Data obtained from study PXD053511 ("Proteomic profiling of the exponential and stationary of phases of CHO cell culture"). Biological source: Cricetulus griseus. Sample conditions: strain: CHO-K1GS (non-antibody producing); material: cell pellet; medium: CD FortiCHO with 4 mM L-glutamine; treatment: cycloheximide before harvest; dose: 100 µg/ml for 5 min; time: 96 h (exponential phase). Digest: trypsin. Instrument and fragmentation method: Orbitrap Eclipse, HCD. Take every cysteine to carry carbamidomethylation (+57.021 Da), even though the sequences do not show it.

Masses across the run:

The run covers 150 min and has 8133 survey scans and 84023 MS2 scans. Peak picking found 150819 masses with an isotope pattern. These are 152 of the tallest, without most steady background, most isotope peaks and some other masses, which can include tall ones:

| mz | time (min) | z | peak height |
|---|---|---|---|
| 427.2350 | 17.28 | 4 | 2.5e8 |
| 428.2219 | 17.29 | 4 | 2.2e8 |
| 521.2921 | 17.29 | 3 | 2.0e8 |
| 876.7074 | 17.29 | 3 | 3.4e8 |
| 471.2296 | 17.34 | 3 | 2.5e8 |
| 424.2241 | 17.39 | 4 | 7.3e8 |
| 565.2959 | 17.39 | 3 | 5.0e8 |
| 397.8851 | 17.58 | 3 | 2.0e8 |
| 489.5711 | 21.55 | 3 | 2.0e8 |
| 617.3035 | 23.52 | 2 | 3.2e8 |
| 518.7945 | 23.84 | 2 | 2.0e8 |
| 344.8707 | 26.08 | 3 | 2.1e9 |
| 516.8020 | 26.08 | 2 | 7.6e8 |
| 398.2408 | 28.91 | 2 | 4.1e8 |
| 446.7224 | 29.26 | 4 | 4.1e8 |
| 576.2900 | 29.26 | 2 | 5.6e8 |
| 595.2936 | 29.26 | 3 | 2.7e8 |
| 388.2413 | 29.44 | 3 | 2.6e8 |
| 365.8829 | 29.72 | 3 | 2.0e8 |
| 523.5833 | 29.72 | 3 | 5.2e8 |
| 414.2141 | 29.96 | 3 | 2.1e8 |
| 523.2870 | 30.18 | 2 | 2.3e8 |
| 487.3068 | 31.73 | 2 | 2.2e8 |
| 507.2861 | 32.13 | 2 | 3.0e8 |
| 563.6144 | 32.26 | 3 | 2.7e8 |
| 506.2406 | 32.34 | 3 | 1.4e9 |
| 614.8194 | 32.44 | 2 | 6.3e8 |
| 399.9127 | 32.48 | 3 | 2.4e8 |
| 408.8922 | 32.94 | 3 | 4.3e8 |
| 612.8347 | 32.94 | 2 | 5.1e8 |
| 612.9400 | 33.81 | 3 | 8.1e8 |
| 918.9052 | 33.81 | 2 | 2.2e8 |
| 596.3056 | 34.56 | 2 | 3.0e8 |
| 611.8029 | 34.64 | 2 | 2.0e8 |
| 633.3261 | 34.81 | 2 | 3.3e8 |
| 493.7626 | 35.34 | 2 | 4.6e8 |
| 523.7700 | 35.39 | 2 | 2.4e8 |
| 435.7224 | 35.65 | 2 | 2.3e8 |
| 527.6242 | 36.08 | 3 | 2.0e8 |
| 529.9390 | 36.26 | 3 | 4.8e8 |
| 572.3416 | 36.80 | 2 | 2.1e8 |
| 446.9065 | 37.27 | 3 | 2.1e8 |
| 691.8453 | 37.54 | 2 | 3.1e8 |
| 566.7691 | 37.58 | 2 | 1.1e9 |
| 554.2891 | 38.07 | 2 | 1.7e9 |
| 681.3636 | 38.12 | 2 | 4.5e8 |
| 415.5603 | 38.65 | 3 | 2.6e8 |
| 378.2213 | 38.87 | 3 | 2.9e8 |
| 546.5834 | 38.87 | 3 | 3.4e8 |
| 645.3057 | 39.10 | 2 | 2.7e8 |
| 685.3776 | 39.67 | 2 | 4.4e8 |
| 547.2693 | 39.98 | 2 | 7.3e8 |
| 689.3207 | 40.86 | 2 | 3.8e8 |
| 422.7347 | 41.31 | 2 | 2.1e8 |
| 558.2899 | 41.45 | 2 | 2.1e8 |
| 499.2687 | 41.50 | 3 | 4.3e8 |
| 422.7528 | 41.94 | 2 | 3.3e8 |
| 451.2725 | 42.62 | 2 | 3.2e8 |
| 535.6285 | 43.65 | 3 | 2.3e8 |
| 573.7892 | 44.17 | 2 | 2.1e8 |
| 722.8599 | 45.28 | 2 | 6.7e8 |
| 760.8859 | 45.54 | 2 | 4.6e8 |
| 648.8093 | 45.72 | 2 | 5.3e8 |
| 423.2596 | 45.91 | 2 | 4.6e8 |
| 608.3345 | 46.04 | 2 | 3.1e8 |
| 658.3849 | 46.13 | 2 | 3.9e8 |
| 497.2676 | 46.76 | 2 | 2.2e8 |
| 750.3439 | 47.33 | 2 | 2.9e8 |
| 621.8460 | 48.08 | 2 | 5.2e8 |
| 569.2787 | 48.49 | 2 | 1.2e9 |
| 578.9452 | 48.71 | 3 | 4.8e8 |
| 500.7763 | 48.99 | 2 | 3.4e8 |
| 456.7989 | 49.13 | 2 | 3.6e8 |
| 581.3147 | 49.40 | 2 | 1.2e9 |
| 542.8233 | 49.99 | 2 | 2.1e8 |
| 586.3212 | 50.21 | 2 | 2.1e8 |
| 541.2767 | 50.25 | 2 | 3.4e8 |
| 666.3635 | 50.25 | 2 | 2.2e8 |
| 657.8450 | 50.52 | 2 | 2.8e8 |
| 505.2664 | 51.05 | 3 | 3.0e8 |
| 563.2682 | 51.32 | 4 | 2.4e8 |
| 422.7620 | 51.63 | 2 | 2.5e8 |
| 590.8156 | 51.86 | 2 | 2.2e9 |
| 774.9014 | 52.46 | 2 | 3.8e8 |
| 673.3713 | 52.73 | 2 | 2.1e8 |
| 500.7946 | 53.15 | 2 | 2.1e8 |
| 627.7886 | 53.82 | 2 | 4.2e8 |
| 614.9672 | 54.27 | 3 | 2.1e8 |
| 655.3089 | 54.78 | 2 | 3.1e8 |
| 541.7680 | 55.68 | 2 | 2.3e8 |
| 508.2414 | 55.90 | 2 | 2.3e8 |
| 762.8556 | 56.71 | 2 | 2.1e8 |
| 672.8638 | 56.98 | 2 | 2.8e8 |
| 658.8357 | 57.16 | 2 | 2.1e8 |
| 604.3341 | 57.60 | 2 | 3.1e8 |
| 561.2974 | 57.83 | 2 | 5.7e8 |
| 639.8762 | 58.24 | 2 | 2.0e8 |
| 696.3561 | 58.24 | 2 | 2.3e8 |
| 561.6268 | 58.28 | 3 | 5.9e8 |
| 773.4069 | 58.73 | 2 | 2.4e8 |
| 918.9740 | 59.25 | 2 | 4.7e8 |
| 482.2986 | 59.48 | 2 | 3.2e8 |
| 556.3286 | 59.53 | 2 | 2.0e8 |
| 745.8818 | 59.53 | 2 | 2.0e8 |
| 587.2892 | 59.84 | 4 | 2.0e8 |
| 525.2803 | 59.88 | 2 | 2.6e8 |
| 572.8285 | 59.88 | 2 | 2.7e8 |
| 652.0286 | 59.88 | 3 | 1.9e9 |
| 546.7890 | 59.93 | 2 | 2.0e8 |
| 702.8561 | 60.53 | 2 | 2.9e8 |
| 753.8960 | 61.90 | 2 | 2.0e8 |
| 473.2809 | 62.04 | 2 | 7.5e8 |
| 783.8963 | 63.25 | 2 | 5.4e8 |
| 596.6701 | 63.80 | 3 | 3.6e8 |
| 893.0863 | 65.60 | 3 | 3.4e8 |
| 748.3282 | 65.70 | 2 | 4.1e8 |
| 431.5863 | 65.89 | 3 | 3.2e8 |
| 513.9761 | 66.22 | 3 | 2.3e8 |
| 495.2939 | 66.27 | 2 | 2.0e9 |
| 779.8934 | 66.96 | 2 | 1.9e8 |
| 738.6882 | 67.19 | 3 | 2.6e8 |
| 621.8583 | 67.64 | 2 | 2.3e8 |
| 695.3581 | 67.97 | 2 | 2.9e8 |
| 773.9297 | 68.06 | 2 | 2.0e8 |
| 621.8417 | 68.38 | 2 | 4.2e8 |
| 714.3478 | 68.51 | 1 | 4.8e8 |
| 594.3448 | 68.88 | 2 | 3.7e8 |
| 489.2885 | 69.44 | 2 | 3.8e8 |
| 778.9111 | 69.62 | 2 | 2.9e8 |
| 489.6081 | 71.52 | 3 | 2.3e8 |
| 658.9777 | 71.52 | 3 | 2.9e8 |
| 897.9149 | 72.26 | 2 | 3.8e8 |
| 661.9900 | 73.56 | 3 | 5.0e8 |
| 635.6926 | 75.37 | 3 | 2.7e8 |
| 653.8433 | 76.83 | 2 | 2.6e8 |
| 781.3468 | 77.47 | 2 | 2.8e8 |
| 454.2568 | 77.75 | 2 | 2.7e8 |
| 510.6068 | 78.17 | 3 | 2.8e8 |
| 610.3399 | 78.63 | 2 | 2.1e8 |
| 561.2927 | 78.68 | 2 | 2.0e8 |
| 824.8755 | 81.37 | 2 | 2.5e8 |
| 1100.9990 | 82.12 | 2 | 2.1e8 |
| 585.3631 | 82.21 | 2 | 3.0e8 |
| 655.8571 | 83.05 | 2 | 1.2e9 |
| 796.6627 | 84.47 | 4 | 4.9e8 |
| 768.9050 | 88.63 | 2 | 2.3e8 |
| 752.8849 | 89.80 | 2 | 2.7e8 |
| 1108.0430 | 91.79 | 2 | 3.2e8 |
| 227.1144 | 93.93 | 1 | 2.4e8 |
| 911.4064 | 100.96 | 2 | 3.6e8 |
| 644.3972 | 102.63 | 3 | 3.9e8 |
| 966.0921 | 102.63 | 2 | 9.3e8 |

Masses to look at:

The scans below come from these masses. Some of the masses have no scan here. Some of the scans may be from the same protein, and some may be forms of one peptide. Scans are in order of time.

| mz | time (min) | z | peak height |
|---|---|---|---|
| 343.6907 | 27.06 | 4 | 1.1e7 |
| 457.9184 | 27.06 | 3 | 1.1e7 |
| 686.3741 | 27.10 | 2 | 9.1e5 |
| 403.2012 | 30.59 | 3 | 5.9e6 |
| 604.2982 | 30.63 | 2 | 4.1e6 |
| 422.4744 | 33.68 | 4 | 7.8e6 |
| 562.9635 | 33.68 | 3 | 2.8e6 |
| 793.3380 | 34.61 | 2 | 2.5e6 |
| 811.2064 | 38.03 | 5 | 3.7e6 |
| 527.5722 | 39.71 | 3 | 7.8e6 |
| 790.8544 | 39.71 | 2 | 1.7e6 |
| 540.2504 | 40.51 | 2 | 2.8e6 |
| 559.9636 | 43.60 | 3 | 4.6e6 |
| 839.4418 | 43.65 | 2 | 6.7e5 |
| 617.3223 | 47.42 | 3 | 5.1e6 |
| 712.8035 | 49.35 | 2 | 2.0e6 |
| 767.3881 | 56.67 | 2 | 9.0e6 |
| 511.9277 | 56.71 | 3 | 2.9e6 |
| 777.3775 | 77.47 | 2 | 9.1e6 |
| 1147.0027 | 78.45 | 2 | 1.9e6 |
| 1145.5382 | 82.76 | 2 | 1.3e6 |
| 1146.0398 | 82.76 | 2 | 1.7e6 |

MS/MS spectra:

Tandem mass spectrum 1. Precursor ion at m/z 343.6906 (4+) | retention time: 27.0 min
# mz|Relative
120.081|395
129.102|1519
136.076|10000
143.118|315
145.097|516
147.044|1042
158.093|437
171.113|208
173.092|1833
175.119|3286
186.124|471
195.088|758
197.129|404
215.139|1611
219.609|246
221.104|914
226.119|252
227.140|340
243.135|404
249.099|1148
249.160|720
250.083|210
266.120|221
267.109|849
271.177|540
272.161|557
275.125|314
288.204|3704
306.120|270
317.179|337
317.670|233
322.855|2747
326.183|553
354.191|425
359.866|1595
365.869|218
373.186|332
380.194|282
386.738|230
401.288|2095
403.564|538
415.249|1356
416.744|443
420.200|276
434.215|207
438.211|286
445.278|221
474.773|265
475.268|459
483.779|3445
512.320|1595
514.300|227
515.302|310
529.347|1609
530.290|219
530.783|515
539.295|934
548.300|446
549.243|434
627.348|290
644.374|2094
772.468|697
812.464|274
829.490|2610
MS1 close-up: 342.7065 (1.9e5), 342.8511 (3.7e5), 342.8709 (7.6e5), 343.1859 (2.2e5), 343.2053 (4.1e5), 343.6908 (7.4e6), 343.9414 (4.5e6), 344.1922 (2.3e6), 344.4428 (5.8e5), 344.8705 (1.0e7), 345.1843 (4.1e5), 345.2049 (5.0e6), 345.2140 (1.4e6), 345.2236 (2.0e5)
What each peak is: imm(Y) (136.076); y(1)-NH3 (158.093); y(1) (175.119); internal GK (186.124); internal HG (195.088); internal LE-CO (215.139); internal LE (243.135); internal EH-H2O (249.099); a(2) (249.160); internal EH (267.109); y(2)-NH3 (271.177); y(2) (288.204); y(8)³⁺ (322.855); y(9)³⁺ (365.869); internal LEH (380.194); y(6)²⁺ (386.738); y(3) (401.288); y(10)³⁺ (403.564); y(7)²⁺ (415.249); internal HGKD (438.211); y(8)-H2O²⁺ (474.773); y(8)-NH3²⁺ (475.268); y(8)²⁺ (483.779); y(4)-NH3 (512.320); y(4) (529.347); y(9)-H2O²⁺ (539.295); y(9)²⁺ (548.300); y(5)-NH3 (627.348); y(5) (644.374); y(6) (772.468); y(7)-NH3 (812.464); y(7) (829.490)
Ranked matches:
1) YLEHGKDQLLR: 99%

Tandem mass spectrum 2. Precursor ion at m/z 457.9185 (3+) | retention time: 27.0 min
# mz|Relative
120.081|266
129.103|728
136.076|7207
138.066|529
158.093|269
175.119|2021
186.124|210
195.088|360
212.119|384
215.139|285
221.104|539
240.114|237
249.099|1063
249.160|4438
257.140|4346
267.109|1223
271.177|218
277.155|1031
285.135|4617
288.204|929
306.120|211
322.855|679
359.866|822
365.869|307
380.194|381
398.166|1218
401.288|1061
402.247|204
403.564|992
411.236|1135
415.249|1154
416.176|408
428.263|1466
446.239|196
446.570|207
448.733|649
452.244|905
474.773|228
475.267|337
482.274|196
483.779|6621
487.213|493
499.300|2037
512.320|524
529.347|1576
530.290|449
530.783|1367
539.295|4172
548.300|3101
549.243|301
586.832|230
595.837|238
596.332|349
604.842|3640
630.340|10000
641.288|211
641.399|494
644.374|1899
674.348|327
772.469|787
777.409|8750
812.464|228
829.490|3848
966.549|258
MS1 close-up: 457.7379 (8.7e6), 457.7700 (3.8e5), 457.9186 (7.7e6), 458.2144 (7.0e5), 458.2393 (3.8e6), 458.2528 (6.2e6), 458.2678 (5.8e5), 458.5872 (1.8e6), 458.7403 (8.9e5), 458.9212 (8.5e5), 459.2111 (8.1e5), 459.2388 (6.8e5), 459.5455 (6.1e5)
The same neutral mass as scan 1, at another charge and at about the same time. Recurring here: scan 1's y(6), y(7), y(7)²⁺, y(8)²⁺, y(8)³⁺, y(9)²⁺, y(9)³⁺ and y(10)³⁺.
What each peak is: imm(Y) (136.076); y(1)-NH3 (158.093); y(1) (175.119); internal GK (186.124); internal HG (195.088); internal EH-H2O (249.099); a(2) (249.160); internal EH (267.109); y(2)-NH3 (271.177); b(2) (277.155); y(2) (288.204); y(8)³⁺ (322.855); y(9)³⁺ (365.869); internal LEH (380.194); y(3) (401.288); y(10)³⁺ (403.564); y(7)²⁺ (415.249); parent-NH3³⁺ (452.244); y(8)-H2O²⁺ (474.773); y(8)-NH3²⁺ (475.267); y(8)²⁺ (483.779); y(4)-NH3 (512.320); y(4) (529.347); y(9)-H2O²⁺ (539.295); y(9)²⁺ (548.300); y(10)-H2O²⁺ (595.837); y(10)-NH3²⁺ (596.332); y(10)²⁺ (604.842); y(5) (644.374); y(6) (772.469); y(7)-NH3 (812.464); y(7) (829.490); y(8) (966.549)
Ranked matches:
1) YLEHGKDQLLR: 99%
Apparently also in the isolation window: HFMAPGVR (2+, m/z 457.74): b(2) (285.135); b(3) (416.176); y(4) (428.263); b(4) (487.213); y(5) (499.300); y(6) (630.340); b(6) (641.288); y(7) (777.409)

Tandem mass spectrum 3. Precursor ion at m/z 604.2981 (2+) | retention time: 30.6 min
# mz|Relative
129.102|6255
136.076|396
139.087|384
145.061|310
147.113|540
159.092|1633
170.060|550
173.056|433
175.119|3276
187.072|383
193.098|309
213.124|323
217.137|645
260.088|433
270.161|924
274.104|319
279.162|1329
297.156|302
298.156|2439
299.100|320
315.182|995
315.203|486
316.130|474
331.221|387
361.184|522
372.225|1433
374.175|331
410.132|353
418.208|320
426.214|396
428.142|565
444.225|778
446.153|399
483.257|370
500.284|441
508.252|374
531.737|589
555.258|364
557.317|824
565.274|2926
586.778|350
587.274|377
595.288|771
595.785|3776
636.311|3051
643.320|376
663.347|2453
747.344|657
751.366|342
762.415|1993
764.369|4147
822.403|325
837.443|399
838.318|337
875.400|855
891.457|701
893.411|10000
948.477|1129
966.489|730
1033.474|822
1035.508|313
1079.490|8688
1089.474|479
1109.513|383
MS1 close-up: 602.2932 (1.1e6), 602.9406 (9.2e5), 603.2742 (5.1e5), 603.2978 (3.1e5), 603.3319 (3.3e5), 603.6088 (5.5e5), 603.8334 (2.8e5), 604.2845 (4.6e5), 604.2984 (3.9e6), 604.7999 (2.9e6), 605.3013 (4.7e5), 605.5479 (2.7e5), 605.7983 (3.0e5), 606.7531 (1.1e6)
What each peak is: imm(W) (159.092); y(1) (175.119); internal AD (187.072); b(2)-NH3 (298.156); b(2) (315.182); internal WE (316.130); y(3) (361.184); y(7)-NH3²⁺ (374.175); b(3)-H2O (426.214); b(3) (444.225); y(4) (508.252); y(9)-NH3²⁺ (531.737); b(4)-NH3 (555.258); y(5) (565.274); parent-H2O²⁺ (595.288); parent-NH3²⁺ (595.785); y(6) (636.311); b(5) (643.320); y(7)-NH3 (747.344); y(7) (764.369); y(8)-H2O (875.400); y(8) (893.411); b(9) (1033.474); y(9) (1079.490)
Ranked matches:
1) KWEQAGFADR: 99%

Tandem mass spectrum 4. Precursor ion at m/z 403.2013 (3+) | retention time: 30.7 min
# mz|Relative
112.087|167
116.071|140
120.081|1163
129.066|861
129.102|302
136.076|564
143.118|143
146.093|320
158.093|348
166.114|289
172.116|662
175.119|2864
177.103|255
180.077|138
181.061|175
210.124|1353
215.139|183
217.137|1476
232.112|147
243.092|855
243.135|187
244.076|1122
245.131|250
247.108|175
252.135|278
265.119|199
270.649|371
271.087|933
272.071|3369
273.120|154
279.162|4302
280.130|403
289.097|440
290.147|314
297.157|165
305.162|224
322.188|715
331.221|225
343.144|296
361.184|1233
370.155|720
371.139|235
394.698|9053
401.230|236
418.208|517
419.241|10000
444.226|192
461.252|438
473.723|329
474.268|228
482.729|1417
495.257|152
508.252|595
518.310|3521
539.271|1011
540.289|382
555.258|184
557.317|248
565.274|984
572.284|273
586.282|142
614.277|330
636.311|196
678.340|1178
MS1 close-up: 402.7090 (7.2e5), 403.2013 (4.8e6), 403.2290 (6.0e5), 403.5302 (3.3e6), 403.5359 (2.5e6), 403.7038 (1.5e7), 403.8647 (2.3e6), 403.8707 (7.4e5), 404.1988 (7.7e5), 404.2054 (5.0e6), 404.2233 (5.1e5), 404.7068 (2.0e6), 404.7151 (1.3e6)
Same neutral mass as scan 3, in a different charge state and at about the same time. Shared peaks include scan 3's b(3), y(1), y(3), y(4), y(5) and y(6).
What each peak is: imm(R-NH3) (112.087); imm(F) (120.081); b(2)²⁺ (158.093); y(1) (175.119); y(2)-NH3 (273.120); y(2) (290.147); y(3) (361.184); b(3) (444.226); y(4) (508.252); b(4)-NH3 (555.258); y(5) (565.274); b(4) (572.284); y(6) (636.311)
Ranked matches:
1) KWEQAGFADR: 90%

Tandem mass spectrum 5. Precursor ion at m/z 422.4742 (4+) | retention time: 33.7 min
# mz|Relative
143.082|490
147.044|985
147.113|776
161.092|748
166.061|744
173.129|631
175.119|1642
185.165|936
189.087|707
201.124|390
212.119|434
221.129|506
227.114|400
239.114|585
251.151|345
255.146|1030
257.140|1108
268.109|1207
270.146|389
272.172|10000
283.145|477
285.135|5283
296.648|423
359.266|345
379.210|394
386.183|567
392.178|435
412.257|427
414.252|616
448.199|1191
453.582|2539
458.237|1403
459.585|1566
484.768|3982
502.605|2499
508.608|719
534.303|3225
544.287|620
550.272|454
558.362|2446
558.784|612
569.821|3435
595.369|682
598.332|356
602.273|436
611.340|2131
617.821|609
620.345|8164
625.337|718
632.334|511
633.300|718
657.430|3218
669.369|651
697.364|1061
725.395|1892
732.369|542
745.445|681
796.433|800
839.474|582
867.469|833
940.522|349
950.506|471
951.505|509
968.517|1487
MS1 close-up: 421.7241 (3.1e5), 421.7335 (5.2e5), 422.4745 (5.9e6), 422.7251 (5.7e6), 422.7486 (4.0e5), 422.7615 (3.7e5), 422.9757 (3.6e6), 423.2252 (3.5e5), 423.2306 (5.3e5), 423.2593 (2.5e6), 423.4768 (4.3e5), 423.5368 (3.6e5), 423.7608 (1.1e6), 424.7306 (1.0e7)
What each peak is: y(1) (175.119); internal HT (239.114); y(2)-NH3 (255.146); internal FH-CO (257.140); y(2) (272.172); a(2) (283.145); internal FH (285.135); internal FHT (386.183); b(3) (448.199); y(4) (458.237); y(13)³⁺ (459.585); y(9)²⁺ (484.768); y(14)³⁺ (508.608); y(10)²⁺ (534.303); b(10)-NH3²⁺ (550.272); b(10)²⁺ (558.784); y(11)²⁺ (569.821); b(5)-H2O (602.273); y(12)-H2O²⁺ (611.340); y(12)²⁺ (620.345); y(7) (725.395); y(9)-NH3 (951.505)
Ranked matches:
1) YFHTAVSRPGLGEPR: 99%

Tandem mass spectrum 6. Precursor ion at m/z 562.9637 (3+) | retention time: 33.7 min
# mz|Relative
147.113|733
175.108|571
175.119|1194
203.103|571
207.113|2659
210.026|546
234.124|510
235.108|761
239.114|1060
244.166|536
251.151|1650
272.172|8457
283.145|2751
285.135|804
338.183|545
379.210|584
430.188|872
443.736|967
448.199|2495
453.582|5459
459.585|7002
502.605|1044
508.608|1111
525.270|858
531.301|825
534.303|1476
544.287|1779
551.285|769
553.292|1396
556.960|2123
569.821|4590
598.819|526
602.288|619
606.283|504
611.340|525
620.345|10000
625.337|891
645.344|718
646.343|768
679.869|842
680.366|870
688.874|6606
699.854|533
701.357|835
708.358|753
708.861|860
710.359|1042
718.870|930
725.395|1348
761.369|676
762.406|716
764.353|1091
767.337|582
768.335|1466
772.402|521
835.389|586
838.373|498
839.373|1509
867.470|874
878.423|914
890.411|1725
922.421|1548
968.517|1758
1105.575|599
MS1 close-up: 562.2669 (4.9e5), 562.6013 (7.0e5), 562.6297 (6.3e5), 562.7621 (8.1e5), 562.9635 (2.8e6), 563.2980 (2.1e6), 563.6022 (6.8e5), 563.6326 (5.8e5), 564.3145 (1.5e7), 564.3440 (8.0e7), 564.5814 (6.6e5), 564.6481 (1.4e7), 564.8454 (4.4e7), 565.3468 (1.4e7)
The same neutral mass as scan 5, at another charge and at about the same time. Recurring here: that scan's y(1), y(2), y(7), y(10)²⁺, y(11)²⁺, y(12)²⁺, y(13)³⁺ and y(14)³⁺.
What each peak is: y(1) (175.119); internal HT (239.114); y(2) (272.172); a(2) (283.145); internal FH (285.135); b(3)-H2O (430.188); b(3) (448.199); y(13)³⁺ (459.585); y(14)³⁺ (508.608); y(10)²⁺ (534.303); internal PGLGEP (551.285); parent-H2O³⁺ (556.960); y(11)²⁺ (569.821); y(12)-H2O²⁺ (611.340); y(12)²⁺ (620.345); y(13)-H2O²⁺ (679.869); y(13)-NH3²⁺ (680.366); y(13)²⁺ (688.874); b(13)²⁺ (708.358); b(13)²⁺ 13C (708.861); y(7) (725.395); y(14)²⁺ (762.406)
Ranked matches:
1) YFHTAVSRPGLGEPR: 99%

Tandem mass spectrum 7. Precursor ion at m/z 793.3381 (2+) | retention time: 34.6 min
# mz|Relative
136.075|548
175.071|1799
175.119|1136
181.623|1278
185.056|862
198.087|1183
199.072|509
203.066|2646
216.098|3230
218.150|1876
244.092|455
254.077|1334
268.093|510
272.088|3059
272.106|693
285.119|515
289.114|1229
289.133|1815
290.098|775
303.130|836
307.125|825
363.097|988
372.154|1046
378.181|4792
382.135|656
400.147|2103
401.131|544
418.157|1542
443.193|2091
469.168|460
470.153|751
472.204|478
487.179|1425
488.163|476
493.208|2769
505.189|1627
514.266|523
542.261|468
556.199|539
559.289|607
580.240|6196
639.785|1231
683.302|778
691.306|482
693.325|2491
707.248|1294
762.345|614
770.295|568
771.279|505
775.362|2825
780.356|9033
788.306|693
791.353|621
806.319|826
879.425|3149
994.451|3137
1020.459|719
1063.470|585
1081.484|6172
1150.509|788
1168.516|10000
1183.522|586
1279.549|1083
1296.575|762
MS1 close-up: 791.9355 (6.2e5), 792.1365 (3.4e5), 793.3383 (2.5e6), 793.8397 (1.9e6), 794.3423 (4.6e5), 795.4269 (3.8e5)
What each peak is: a(2) (175.071); b(2)-H2O (185.056); internal SQ-H2O (198.087); b(2) (203.066); internal SQ (216.098); y(2) (218.150); b(3)-H2O (272.088); internal SSQ-H2O (285.119); internal CK (289.133); b(3) (290.098); internal SSQ (303.130); internal SDC (363.097); y(3) (378.181); b(4)-H2O (400.147); b(4)-NH3 (401.131); b(4) (418.157); b(5)-H2O (487.179); b(5)-NH3 (488.163); y(4) (493.208); b(5) (505.189); y(5) (580.240); y(12)-H2O²⁺ (639.785); y(13)-H2O²⁺ (683.302); y(6) (693.325); b(7) (707.248); y(7)-H2O (762.345); y(7) (780.356); b(8)-H2O (788.306); b(8) (806.319); y(8) (879.425); y(9) (994.451); y(10)-H2O (1063.470); y(10) (1081.484); y(11)-H2O (1150.509); y(11) (1168.516); y(12)-NH3 (1279.549); y(12) (1296.575)
Ranked matches:
1) DSSQSSDVSLSDCKA: 99%

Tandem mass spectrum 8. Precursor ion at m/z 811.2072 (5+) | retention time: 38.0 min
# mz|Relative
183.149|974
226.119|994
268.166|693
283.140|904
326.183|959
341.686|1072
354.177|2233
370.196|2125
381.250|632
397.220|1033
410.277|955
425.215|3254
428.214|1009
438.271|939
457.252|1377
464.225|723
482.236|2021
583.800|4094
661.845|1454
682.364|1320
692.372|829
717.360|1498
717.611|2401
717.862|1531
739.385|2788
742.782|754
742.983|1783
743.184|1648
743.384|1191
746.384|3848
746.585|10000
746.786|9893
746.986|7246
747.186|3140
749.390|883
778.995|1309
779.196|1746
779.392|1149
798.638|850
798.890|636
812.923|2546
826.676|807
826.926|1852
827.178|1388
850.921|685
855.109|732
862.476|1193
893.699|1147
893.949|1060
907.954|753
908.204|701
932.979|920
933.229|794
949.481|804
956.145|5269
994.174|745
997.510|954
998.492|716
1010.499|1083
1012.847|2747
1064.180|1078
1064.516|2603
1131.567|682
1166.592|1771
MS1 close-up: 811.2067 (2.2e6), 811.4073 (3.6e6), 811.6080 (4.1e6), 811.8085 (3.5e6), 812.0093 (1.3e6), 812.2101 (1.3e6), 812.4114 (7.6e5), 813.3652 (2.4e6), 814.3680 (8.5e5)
What each peak is: nothing assigned
Ranked matches: not identified

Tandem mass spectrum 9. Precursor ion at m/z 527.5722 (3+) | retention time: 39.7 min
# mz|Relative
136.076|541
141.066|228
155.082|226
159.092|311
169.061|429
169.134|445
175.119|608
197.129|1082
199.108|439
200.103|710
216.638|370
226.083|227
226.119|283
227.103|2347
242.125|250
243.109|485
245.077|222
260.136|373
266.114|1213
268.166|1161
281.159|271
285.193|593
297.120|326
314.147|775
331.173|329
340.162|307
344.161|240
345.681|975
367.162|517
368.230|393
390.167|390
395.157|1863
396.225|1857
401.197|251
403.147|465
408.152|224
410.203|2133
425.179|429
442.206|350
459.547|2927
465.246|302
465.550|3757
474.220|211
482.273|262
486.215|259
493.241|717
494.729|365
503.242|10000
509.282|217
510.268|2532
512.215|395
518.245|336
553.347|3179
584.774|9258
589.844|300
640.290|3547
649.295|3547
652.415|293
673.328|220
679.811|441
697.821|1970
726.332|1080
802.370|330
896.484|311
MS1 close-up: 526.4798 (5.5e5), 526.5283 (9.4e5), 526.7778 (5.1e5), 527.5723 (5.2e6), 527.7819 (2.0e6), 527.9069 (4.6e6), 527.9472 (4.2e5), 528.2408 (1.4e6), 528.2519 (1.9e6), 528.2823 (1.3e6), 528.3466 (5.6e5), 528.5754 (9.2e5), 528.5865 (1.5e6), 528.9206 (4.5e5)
What each peak is: imm(Y) (136.076); internal GP (155.082); imm(W) (159.092); b(2)-H2O (169.061); y(1) (175.119); internal PE-CO (199.108); y(3)²⁺ (216.638); internal PE (227.103); b(3)-H2O (266.114); y(4)²⁺ (281.159); y(5)²⁺ (345.681); internal PEY (390.167); b(4)-H2O (395.157); y(6)-H2O²⁺ (401.197); y(6)²⁺ (410.203); y(10)³⁺ (465.550); y(7)-NH3²⁺ (494.729); y(7)²⁺ (503.242); y(8)²⁺ (584.774); y(9)-H2O²⁺ (640.290); y(9)²⁺ (649.295); y(5)-NH3 (673.328); y(10)²⁺ (697.821); y(11)²⁺ (726.332); y(6)-NH3 (802.370)
Ranked matches:
1) EGPEYWEEETRR: 99%
Apparently also in the isolation window: ASDEVPLAPR (2+, m/z 527.78): b(4) (403.147); y(5) (553.347); y(6) (652.415); y(8) (896.484)

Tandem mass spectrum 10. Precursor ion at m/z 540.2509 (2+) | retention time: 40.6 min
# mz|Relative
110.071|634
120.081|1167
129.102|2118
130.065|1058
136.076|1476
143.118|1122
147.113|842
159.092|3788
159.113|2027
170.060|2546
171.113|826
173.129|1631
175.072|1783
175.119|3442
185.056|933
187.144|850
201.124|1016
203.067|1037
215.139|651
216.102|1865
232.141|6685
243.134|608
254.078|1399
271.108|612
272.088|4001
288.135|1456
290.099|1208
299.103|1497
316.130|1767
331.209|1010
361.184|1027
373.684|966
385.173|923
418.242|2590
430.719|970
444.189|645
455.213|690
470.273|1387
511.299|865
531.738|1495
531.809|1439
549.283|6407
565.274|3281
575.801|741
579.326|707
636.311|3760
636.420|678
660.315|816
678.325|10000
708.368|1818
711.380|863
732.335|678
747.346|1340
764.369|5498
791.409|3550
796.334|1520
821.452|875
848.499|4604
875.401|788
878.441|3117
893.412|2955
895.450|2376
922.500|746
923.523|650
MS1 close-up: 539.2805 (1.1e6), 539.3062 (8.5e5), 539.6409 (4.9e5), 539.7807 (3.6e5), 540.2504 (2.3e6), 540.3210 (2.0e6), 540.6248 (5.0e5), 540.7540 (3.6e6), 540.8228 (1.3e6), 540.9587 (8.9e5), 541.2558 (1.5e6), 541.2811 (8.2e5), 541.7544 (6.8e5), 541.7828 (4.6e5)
Against scan 3, the neutral mass is about 128.09 Da lighter. Recurring here: scan 3's y(1), y(3), y(5), y(6), y(7) and y(8). Moved by the same mass: that scan's b(3) to 316.130 (b(2) here).
What each peak is: imm(F) (120.081); imm(W) (159.092); y(1) (175.119); a(2) (288.135); b(2) (316.130); y(3) (361.184); y(7)-H2O²⁺ (373.684); b(3) (444.189); parent-NH3²⁺ (531.738); y(5) (565.274); y(6) (636.311); y(7)-NH3 (747.346); y(7) (764.369); y(8)-H2O (875.401); y(8) (893.412)
Ranked matches:
1) WEQAGFADR: 99%

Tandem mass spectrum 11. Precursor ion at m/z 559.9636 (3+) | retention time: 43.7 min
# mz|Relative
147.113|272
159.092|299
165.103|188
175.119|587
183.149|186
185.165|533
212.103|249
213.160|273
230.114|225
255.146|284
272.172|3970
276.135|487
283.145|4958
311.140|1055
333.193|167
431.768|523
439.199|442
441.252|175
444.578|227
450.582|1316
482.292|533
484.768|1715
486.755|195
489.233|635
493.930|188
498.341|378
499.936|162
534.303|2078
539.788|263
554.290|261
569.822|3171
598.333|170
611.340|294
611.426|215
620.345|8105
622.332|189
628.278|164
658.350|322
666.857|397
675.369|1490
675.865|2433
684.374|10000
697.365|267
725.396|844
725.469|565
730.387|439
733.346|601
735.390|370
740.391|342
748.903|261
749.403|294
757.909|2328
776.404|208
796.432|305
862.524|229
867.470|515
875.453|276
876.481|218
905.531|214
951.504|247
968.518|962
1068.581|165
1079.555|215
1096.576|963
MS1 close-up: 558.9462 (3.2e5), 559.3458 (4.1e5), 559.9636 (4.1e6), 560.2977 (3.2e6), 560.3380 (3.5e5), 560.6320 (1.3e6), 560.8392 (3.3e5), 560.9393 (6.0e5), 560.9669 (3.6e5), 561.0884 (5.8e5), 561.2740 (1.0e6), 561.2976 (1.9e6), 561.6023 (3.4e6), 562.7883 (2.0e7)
What each peak is: y(1) (175.119); internal QT-H2O (212.103); internal QT (230.114); y(2)-NH3 (255.146); y(2) (272.172); internal FQ (276.135); a(2) (283.145); b(2) (311.140); b(3) (439.199); y(8)²⁺ (441.252); y(9)²⁺ (484.768); y(10)²⁺ (534.303); y(11)²⁺ (569.822); y(12)-H2O²⁺ (611.340); y(12)²⁺ (620.345); y(13)-H2O²⁺ (675.369); y(13)-NH3²⁺ (675.865); y(13)²⁺ (684.374); y(7) (725.396); y(14)-H2O²⁺ (748.903); y(14)-NH3²⁺ (749.403); y(14)²⁺ (757.909); y(9)-NH3 (951.504)
Ranked matches:
1) YFQTAVSRPGLGEPR: 99%

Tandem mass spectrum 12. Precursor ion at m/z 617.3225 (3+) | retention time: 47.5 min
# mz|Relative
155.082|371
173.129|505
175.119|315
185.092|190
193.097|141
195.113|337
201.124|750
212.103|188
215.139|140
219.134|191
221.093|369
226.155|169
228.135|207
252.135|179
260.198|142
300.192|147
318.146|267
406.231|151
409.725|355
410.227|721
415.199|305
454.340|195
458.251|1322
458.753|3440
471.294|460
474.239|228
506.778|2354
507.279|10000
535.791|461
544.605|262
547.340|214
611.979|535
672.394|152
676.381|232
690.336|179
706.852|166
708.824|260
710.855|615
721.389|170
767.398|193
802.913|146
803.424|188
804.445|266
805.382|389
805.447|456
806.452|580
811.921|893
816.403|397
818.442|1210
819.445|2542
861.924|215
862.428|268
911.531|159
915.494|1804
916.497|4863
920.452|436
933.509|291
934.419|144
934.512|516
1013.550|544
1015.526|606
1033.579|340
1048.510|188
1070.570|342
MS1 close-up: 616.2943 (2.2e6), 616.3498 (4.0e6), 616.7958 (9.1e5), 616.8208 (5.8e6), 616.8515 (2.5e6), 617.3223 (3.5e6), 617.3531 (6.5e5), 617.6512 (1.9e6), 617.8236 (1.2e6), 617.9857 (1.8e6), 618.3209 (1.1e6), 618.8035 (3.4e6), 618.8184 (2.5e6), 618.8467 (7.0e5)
What each peak is: nothing assigned
Ranked matches: no peptide assigned
Some peaks fit a peptide that may have been co-isolated: YGPPPSYPNLK (2+, m/z 616.82): b(2) (221.093); y(2) (260.198); b(3) (318.146); b(4) (415.199); y(4) (471.294); y(6) (721.389); y(7) (818.442); y(8) (915.494)

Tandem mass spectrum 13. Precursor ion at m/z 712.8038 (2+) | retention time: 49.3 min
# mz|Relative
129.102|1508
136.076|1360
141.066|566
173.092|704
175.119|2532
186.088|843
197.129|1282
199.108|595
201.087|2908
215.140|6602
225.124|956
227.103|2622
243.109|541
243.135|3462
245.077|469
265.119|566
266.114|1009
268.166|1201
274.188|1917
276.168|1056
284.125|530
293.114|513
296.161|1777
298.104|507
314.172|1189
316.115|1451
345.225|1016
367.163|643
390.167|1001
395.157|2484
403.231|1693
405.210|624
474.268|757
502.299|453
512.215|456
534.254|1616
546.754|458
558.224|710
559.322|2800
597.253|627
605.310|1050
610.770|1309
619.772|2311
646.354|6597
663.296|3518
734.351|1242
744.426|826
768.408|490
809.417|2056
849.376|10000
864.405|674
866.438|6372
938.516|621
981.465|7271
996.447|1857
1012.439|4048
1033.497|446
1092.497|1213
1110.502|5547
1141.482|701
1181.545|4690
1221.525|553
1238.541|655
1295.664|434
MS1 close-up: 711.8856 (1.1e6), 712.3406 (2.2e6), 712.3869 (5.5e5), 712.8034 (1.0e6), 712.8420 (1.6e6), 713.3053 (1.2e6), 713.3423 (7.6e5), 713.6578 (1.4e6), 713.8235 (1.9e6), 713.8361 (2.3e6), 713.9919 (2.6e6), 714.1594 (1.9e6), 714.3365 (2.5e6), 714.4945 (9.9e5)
What each peak is: imm(Y) (136.076); y(1) (175.119); b(3)-H2O (266.114); y(2) (276.168); b(3) (284.125); internal PEY (390.167); b(4)-H2O (395.157); y(3) (405.210); y(4) (534.254); b(5)-H2O (558.224); y(9)-H2O²⁺ (610.770); y(9)²⁺ (619.772); y(5) (663.296); y(6) (849.376); y(7) (1012.439); y(8) (1141.482); y(9) (1238.541)
Ranked matches:
1) EGPEYWEEETR: 99%
Apparently also in the isolation window: ELAEDGYSGVEVR (2+, m/z 712.34): b(2) (243.135); y(2) (274.188); b(3) (314.172); y(3) (403.231); y(4) (502.299); y(5) (559.322); y(6) (646.354); y(7) (809.417); y(8) (866.438); y(9) (981.465); y(10) (1110.502); y(11) (1181.545)

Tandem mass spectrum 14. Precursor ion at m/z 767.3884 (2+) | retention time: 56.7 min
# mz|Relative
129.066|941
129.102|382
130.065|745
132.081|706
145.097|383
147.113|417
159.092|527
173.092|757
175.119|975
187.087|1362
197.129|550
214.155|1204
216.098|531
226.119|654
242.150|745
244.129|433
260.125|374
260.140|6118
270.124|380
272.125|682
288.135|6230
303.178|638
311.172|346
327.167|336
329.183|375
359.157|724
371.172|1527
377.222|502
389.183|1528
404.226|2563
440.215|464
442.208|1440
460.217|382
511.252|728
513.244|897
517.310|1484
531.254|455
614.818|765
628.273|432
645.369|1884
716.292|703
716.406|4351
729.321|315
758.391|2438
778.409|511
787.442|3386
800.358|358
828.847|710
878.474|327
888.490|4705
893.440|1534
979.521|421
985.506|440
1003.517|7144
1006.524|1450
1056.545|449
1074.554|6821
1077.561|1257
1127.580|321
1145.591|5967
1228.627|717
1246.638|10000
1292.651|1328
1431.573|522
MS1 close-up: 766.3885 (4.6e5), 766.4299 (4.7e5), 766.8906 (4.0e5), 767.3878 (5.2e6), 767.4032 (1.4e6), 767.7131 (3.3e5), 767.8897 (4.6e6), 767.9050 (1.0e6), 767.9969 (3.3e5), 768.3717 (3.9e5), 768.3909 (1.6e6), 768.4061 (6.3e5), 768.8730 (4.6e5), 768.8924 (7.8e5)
What each peak is: internal TA-CO (145.097); imm(W) (159.092); internal TA (173.092); y(1) (175.119); internal QI-CO (214.155); internal TAA-H2O (226.119); internal QI (242.150); internal TAA (244.129); a(2) (260.140); b(2)-H2O (270.124); b(2) (288.135); y(2) (303.178); internal TAAD (359.157); b(3)-H2O (371.172); b(3) (389.183); y(3) (404.226); b(4)-H2O (442.208); b(4) (460.217); b(5)-H2O (513.244); y(4) (517.310); b(5) (531.254); y(12)-H2O²⁺ (614.818); b(6)-H2O (628.273); y(5) (645.369); y(6) (716.406); b(7)-H2O (729.321); y(7) (787.442); b(8)-H2O (800.358); y(8) (888.490); y(9)-H2O (985.506); y(9) (1003.517); y(10)-H2O (1056.545); y(10) (1074.554); y(11)-H2O (1127.580); y(11) (1145.591); y(12)-H2O (1228.627); y(12) (1246.638)
Ranked matches:
1) TWTAADTAAQITQR: 99%

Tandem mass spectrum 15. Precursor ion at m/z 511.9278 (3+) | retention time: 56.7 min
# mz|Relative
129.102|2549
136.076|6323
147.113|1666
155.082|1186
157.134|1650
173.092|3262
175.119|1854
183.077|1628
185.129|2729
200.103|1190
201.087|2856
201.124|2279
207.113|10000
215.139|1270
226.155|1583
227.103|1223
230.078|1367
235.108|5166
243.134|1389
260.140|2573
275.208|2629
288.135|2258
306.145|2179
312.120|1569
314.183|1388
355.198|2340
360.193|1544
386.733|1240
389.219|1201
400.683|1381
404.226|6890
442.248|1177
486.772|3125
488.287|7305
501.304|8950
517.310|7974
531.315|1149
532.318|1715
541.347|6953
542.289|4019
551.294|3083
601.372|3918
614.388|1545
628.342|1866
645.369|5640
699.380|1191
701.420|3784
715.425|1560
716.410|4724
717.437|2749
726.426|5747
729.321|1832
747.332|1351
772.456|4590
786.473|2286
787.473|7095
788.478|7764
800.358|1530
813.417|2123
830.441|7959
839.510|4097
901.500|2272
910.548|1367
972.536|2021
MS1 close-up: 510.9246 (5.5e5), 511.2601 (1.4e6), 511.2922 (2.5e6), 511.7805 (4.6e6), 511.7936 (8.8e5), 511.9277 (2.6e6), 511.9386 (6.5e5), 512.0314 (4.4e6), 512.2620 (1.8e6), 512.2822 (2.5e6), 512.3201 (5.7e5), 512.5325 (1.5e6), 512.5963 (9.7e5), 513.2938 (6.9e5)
Same neutral mass as scan 14, in a different charge state and at about the same time. Recurring here: that scan's b(2), y(1), y(3), y(4), y(5) and y(6).
What each peak is: y(1) (175.119); a(2) (260.140); b(2) (288.135); y(5)-H2O²⁺ (314.183); y(3) (404.226); y(4) (517.310); y(5)-NH3 (628.342); y(5) (645.369); y(6)-NH3 (699.380); y(6) (716.410); b(7)-H2O (729.321); b(7) (747.332); b(8)-H2O (800.358)
Ranked matches:
1) TWTAADTAAQITQR: 99%
Apparently also in the isolation window: KPYVLNDLEAEASLPEKK (4+, m/z 511.78): y(1) (147.113); b(2) (226.155); y(2) (275.208); b(3) (389.219); b(4) (488.287); y(4) (501.304); b(5) (601.372); y(5) (614.388); y(6) (701.420); y(7) (772.456); b(7) (830.441); y(8) (901.500); y(9) (972.536)

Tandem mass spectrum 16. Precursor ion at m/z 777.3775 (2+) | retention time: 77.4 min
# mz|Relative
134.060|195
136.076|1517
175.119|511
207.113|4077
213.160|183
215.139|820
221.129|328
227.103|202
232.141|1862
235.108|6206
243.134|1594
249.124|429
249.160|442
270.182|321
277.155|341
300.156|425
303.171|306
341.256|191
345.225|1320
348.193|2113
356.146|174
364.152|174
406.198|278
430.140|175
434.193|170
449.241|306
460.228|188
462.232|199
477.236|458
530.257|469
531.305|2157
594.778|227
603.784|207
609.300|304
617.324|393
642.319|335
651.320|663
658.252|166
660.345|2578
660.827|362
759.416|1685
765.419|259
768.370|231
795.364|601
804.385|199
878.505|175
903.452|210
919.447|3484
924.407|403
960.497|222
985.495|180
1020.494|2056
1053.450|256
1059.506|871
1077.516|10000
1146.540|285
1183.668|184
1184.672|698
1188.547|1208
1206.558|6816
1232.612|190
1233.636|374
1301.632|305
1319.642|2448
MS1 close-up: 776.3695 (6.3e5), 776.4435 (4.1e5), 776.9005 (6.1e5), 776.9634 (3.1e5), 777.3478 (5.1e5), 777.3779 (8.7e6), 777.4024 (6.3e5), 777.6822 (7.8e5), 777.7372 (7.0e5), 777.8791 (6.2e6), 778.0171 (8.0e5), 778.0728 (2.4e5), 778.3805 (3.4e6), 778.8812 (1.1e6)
What each peak is: imm(Y) (136.076); y(1) (175.119); a(2) (207.113); internal LE-CO (215.139); y(2) (232.141); b(2) (235.108); internal LE (243.134); internal YL-CO (249.160); internal YL (277.155); internal LEG (300.156); y(3) (345.225); b(3) (348.193); internal YLE (406.198); a(4) (449.241); y(7)²⁺ (460.228); b(4) (477.236); y(9)-H2O²⁺ (530.257); y(4) (531.305); y(10)-H2O²⁺ (594.778); y(10)²⁺ (603.784); y(11)-H2O²⁺ (651.320); y(5) (660.345); y(6) (759.416); parent-H2O²⁺ (768.370); y(7) (919.447); y(8) (1020.494); y(9)-H2O (1059.506); y(9) (1077.516); y(10)-H2O (1188.547); y(10) (1206.558); y(11)-H2O (1301.632); y(11) (1319.642)
Ranked matches:
1) AYLEGTCVEWLGR: 99%
Apparently also in the isolation window: AFVHWYVGEGMEEGEFSEAR (3+, m/z 777.35): y(4) (462.232); y(5) (609.300); y(7) (795.364); b(6) (804.385); b(7) (903.452); y(8) (924.407); y(9) (1053.450); b(10) (1146.540)

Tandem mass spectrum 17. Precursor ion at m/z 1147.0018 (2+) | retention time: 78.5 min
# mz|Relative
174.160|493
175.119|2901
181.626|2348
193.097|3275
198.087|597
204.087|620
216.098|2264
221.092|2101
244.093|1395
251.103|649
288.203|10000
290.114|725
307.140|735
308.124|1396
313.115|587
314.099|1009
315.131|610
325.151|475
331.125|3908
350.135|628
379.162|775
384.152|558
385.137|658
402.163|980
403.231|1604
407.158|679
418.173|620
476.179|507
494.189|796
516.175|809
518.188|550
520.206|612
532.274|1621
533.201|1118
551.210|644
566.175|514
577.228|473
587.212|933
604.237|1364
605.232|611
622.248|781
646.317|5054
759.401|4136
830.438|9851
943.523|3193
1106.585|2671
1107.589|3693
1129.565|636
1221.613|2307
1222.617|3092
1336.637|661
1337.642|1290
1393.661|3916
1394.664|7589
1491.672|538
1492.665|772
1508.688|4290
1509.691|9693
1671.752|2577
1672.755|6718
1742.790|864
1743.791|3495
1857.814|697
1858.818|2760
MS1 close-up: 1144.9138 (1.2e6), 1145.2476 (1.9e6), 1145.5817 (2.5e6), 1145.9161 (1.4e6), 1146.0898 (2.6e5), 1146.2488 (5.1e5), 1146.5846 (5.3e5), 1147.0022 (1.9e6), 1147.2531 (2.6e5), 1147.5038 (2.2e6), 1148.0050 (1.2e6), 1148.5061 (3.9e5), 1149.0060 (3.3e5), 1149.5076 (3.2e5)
What each peak is: y(1) (175.119); a(2) (193.097); internal SQ-H2O (198.087); internal SQ (216.098); b(2) (221.092); internal QD (244.093); internal YS (251.103); y(2) (288.203); b(3)-H2O (290.114); b(3) (308.124); internal SQD-H2O (313.115); internal QDA (315.131); internal SQD (331.125); internal DAY (350.135); internal YSQ (379.162); internal SQDA (402.163); y(3) (403.231); internal AYDG (407.158); b(4)-H2O (418.173); internal YSQD (494.189); y(4) (532.274); b(5)-H2O (533.201); b(5) (551.210); b(6)-H2O (604.237); b(6) (622.248); y(5) (646.317); y(6) (759.401); y(7) (830.438); y(8) (943.523); y(9) (1106.585); y(10) (1221.613); y(10) 13C (1222.617); y(11) (1336.637); y(12) (1393.661); y(13)-NH3 (1491.672); y(13)-NH3 13C (1492.665); y(13) (1508.688); y(14) (1671.752); y(15) (1742.790); y(16) (1857.814)
Ranked matches:
1) GYSQDAYDGDDYIALNEDLR: 99%

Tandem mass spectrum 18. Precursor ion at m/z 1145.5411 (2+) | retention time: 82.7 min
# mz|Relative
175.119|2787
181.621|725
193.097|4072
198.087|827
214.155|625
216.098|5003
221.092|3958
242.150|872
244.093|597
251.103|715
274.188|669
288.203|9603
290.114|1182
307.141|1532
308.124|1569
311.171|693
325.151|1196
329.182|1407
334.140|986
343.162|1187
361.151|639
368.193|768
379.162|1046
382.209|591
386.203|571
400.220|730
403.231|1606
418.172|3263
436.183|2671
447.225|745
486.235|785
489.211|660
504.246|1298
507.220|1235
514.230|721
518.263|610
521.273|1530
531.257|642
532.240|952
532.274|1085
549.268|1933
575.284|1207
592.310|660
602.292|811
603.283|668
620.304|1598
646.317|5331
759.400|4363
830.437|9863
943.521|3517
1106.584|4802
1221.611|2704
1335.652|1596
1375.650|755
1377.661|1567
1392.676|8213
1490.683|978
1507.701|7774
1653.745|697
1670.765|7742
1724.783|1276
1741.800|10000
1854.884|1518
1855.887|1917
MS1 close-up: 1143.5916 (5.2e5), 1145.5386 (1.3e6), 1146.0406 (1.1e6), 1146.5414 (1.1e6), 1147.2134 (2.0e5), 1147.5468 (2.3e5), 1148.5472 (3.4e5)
What each peak is: y(1) (175.119); a(2) (193.097); internal SQ-H2O (198.087); internal QI-CO (214.155); internal SQ (216.098); b(2) (221.092); internal QI (242.150); internal NE (244.093); internal YS (251.103); y(2) (288.203); b(3)-H2O (290.114); b(3) (308.124); internal SQI-H2O (311.171); internal SQI (329.182); internal YSQ-H2O (361.151); internal YSQ (379.162); y(3)-NH3 (386.203); internal SQIA (400.220); y(3) (403.231); b(4)-H2O (418.172); b(4) (436.183); a(5) (521.273); b(5)-H2O (531.257); b(5)-NH3 (532.240); y(4) (532.274); b(5) (549.268); a(6) (592.310); b(6)-H2O (602.292); b(6)-NH3 (603.283); b(6) (620.304); y(5) (646.317); y(6) (759.400); y(7) (830.437); y(8) (943.521); y(9) (1106.584); y(10) (1221.611); y(11) (1335.652); y(12)-NH3 (1375.650); y(12) (1392.676); y(13)-NH3 (1490.683); y(13) (1507.701); y(14)-NH3 (1653.745); y(14) (1670.765); y(15)-NH3 (1724.783); y(15) (1741.800); y(16) (1854.884); y(16) 13C (1855.887)
Ranked matches:
1) GYSQIAYDGNDYIALNEDLR: 99%

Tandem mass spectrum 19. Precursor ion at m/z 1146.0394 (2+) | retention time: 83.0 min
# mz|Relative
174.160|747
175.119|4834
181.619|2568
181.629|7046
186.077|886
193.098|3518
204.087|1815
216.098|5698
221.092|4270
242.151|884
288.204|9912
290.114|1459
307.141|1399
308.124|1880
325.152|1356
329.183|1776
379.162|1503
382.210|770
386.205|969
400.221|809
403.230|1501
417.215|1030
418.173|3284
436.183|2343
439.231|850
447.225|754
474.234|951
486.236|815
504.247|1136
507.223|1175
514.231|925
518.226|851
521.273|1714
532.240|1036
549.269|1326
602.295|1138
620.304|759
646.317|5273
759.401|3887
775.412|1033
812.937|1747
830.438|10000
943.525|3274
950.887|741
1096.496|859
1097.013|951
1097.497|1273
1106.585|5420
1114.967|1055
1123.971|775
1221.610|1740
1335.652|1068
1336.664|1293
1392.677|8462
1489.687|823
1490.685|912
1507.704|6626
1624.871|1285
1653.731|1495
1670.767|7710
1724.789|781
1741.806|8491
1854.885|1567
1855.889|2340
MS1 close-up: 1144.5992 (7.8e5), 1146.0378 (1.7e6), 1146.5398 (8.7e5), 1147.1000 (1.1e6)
What each peak is: y(1) (175.119); a(2) (193.098); internal SQ (216.098); b(2) (221.092); internal QI (242.151); y(2) (288.204); b(3)-H2O (290.114); b(3) (308.124); internal SQI (329.183); internal YSQ (379.162); y(3)-NH3 (386.205); internal SQIA (400.221); y(3) (403.230); b(4)-H2O (418.173); b(4) (436.183); a(5) (521.273); b(5)-NH3 (532.240); b(5) (549.269); b(6)-H2O (602.295); b(6) (620.304); y(5) (646.317); y(6) (759.401); y(7) (830.438); y(8) (943.525); y(9) (1106.585); y(10) (1221.610); y(11) (1335.652); y(11) 13C (1336.664); y(12) (1392.677); y(13)-H2O (1489.687); y(13)-NH3 (1490.685); y(13) (1507.704); y(14)-NH3 (1653.731); y(14) (1670.767); y(15)-NH3 (1724.789); y(15) (1741.806); y(16) (1854.885); y(16) 13C (1855.889)
Ranked matches:
1) GYSQIAYDGNDYIALNEDLR selected as M+1: 99%

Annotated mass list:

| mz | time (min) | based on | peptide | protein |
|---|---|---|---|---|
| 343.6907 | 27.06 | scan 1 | YLEHGKDQLLR | Ig-like domain-containing protein (A0A8C2LBJ2) |
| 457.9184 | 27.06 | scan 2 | YLEHGKDQLLR | Ig-like domain-containing protein (A0A8C2LBJ2) |
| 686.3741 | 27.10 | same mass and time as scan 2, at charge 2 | YLEHGKDQLLR | Ig-like domain-containing protein (A0A8C2LBJ2) |
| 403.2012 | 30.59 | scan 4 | KWEQAGFADR | Ig-like domain-containing protein (A0A8C2LBJ2) |
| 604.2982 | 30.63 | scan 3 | KWEQAGFADR | Ig-like domain-containing protein (A0A8C2LBJ2) |
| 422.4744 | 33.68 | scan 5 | YFHTAVSRPGLGEPR | Ig-like domain-containing protein (A0A8C2LBJ2) |
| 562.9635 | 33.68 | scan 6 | YFHTAVSRPGLGEPR | Ig-like domain-containing protein (A0A8C2LBJ2) |
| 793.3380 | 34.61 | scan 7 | DSSQSSDVSLSDCKA | Ig-like domain-containing protein (A0A8C2LBJ2) |
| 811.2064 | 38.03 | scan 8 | unknown | - |
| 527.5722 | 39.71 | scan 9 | EGPEYWEEETRR | Ig-like domain-containing protein (A0A8C2LBJ2) |
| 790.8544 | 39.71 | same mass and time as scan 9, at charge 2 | EGPEYWEEETRR | Ig-like domain-containing protein (A0A8C2LBJ2) |
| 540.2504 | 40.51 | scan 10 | WEQAGFADR | Ig-like domain-containing protein (A0A8C2LBJ2) |
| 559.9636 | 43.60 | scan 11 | YFQTAVSRPGLGEPR | a variant or close relative of Ig-like domain-containing protein (A0A8C2LBJ2) |
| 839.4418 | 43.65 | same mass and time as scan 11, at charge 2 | YFQTAVSRPGLGEPR | a variant or close relative of Ig-like domain-containing protein (A0A8C2LBJ2) |
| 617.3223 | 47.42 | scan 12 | unknown | - |
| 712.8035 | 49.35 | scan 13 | EGPEYWEEETR | Ig-like domain-containing protein (A0A8C2LBJ2) |
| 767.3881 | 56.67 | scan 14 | TWTAADTAAQITQR | Ig-like domain-containing protein (A0A8C2LBJ2) |
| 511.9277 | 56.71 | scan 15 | TWTAADTAAQITQR | Ig-like domain-containing protein (A0A8C2LBJ2) |
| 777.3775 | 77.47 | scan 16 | AYLEGTCVEWLGR | Ig-like domain-containing protein (A0A8C2LBJ2) |
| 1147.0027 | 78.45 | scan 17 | GYSQDAYDGDDYIALNEDLR | a variant or close relative of Ig-like domain-containing protein (A0A8C2LBJ2) |
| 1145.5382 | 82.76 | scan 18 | GYSQIAYDGNDYIALNEDLR | Ig-like domain-containing protein (A0A8C2LBJ2) |
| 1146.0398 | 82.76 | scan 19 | GYSQIAYDGNDYIALNEDLR selected as M+1 | Ig-like domain-containing protein (A0A8C2LBJ2) |

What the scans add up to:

- Scans 1, 2, 3, 4, 5, 6, 7, 9, 10, 11, 13, 14, 15, 16, 17, 18 and 19: 12 peptides of Ig-like domain-containing protein (A0A8C2LBJ2) or of its close relatives.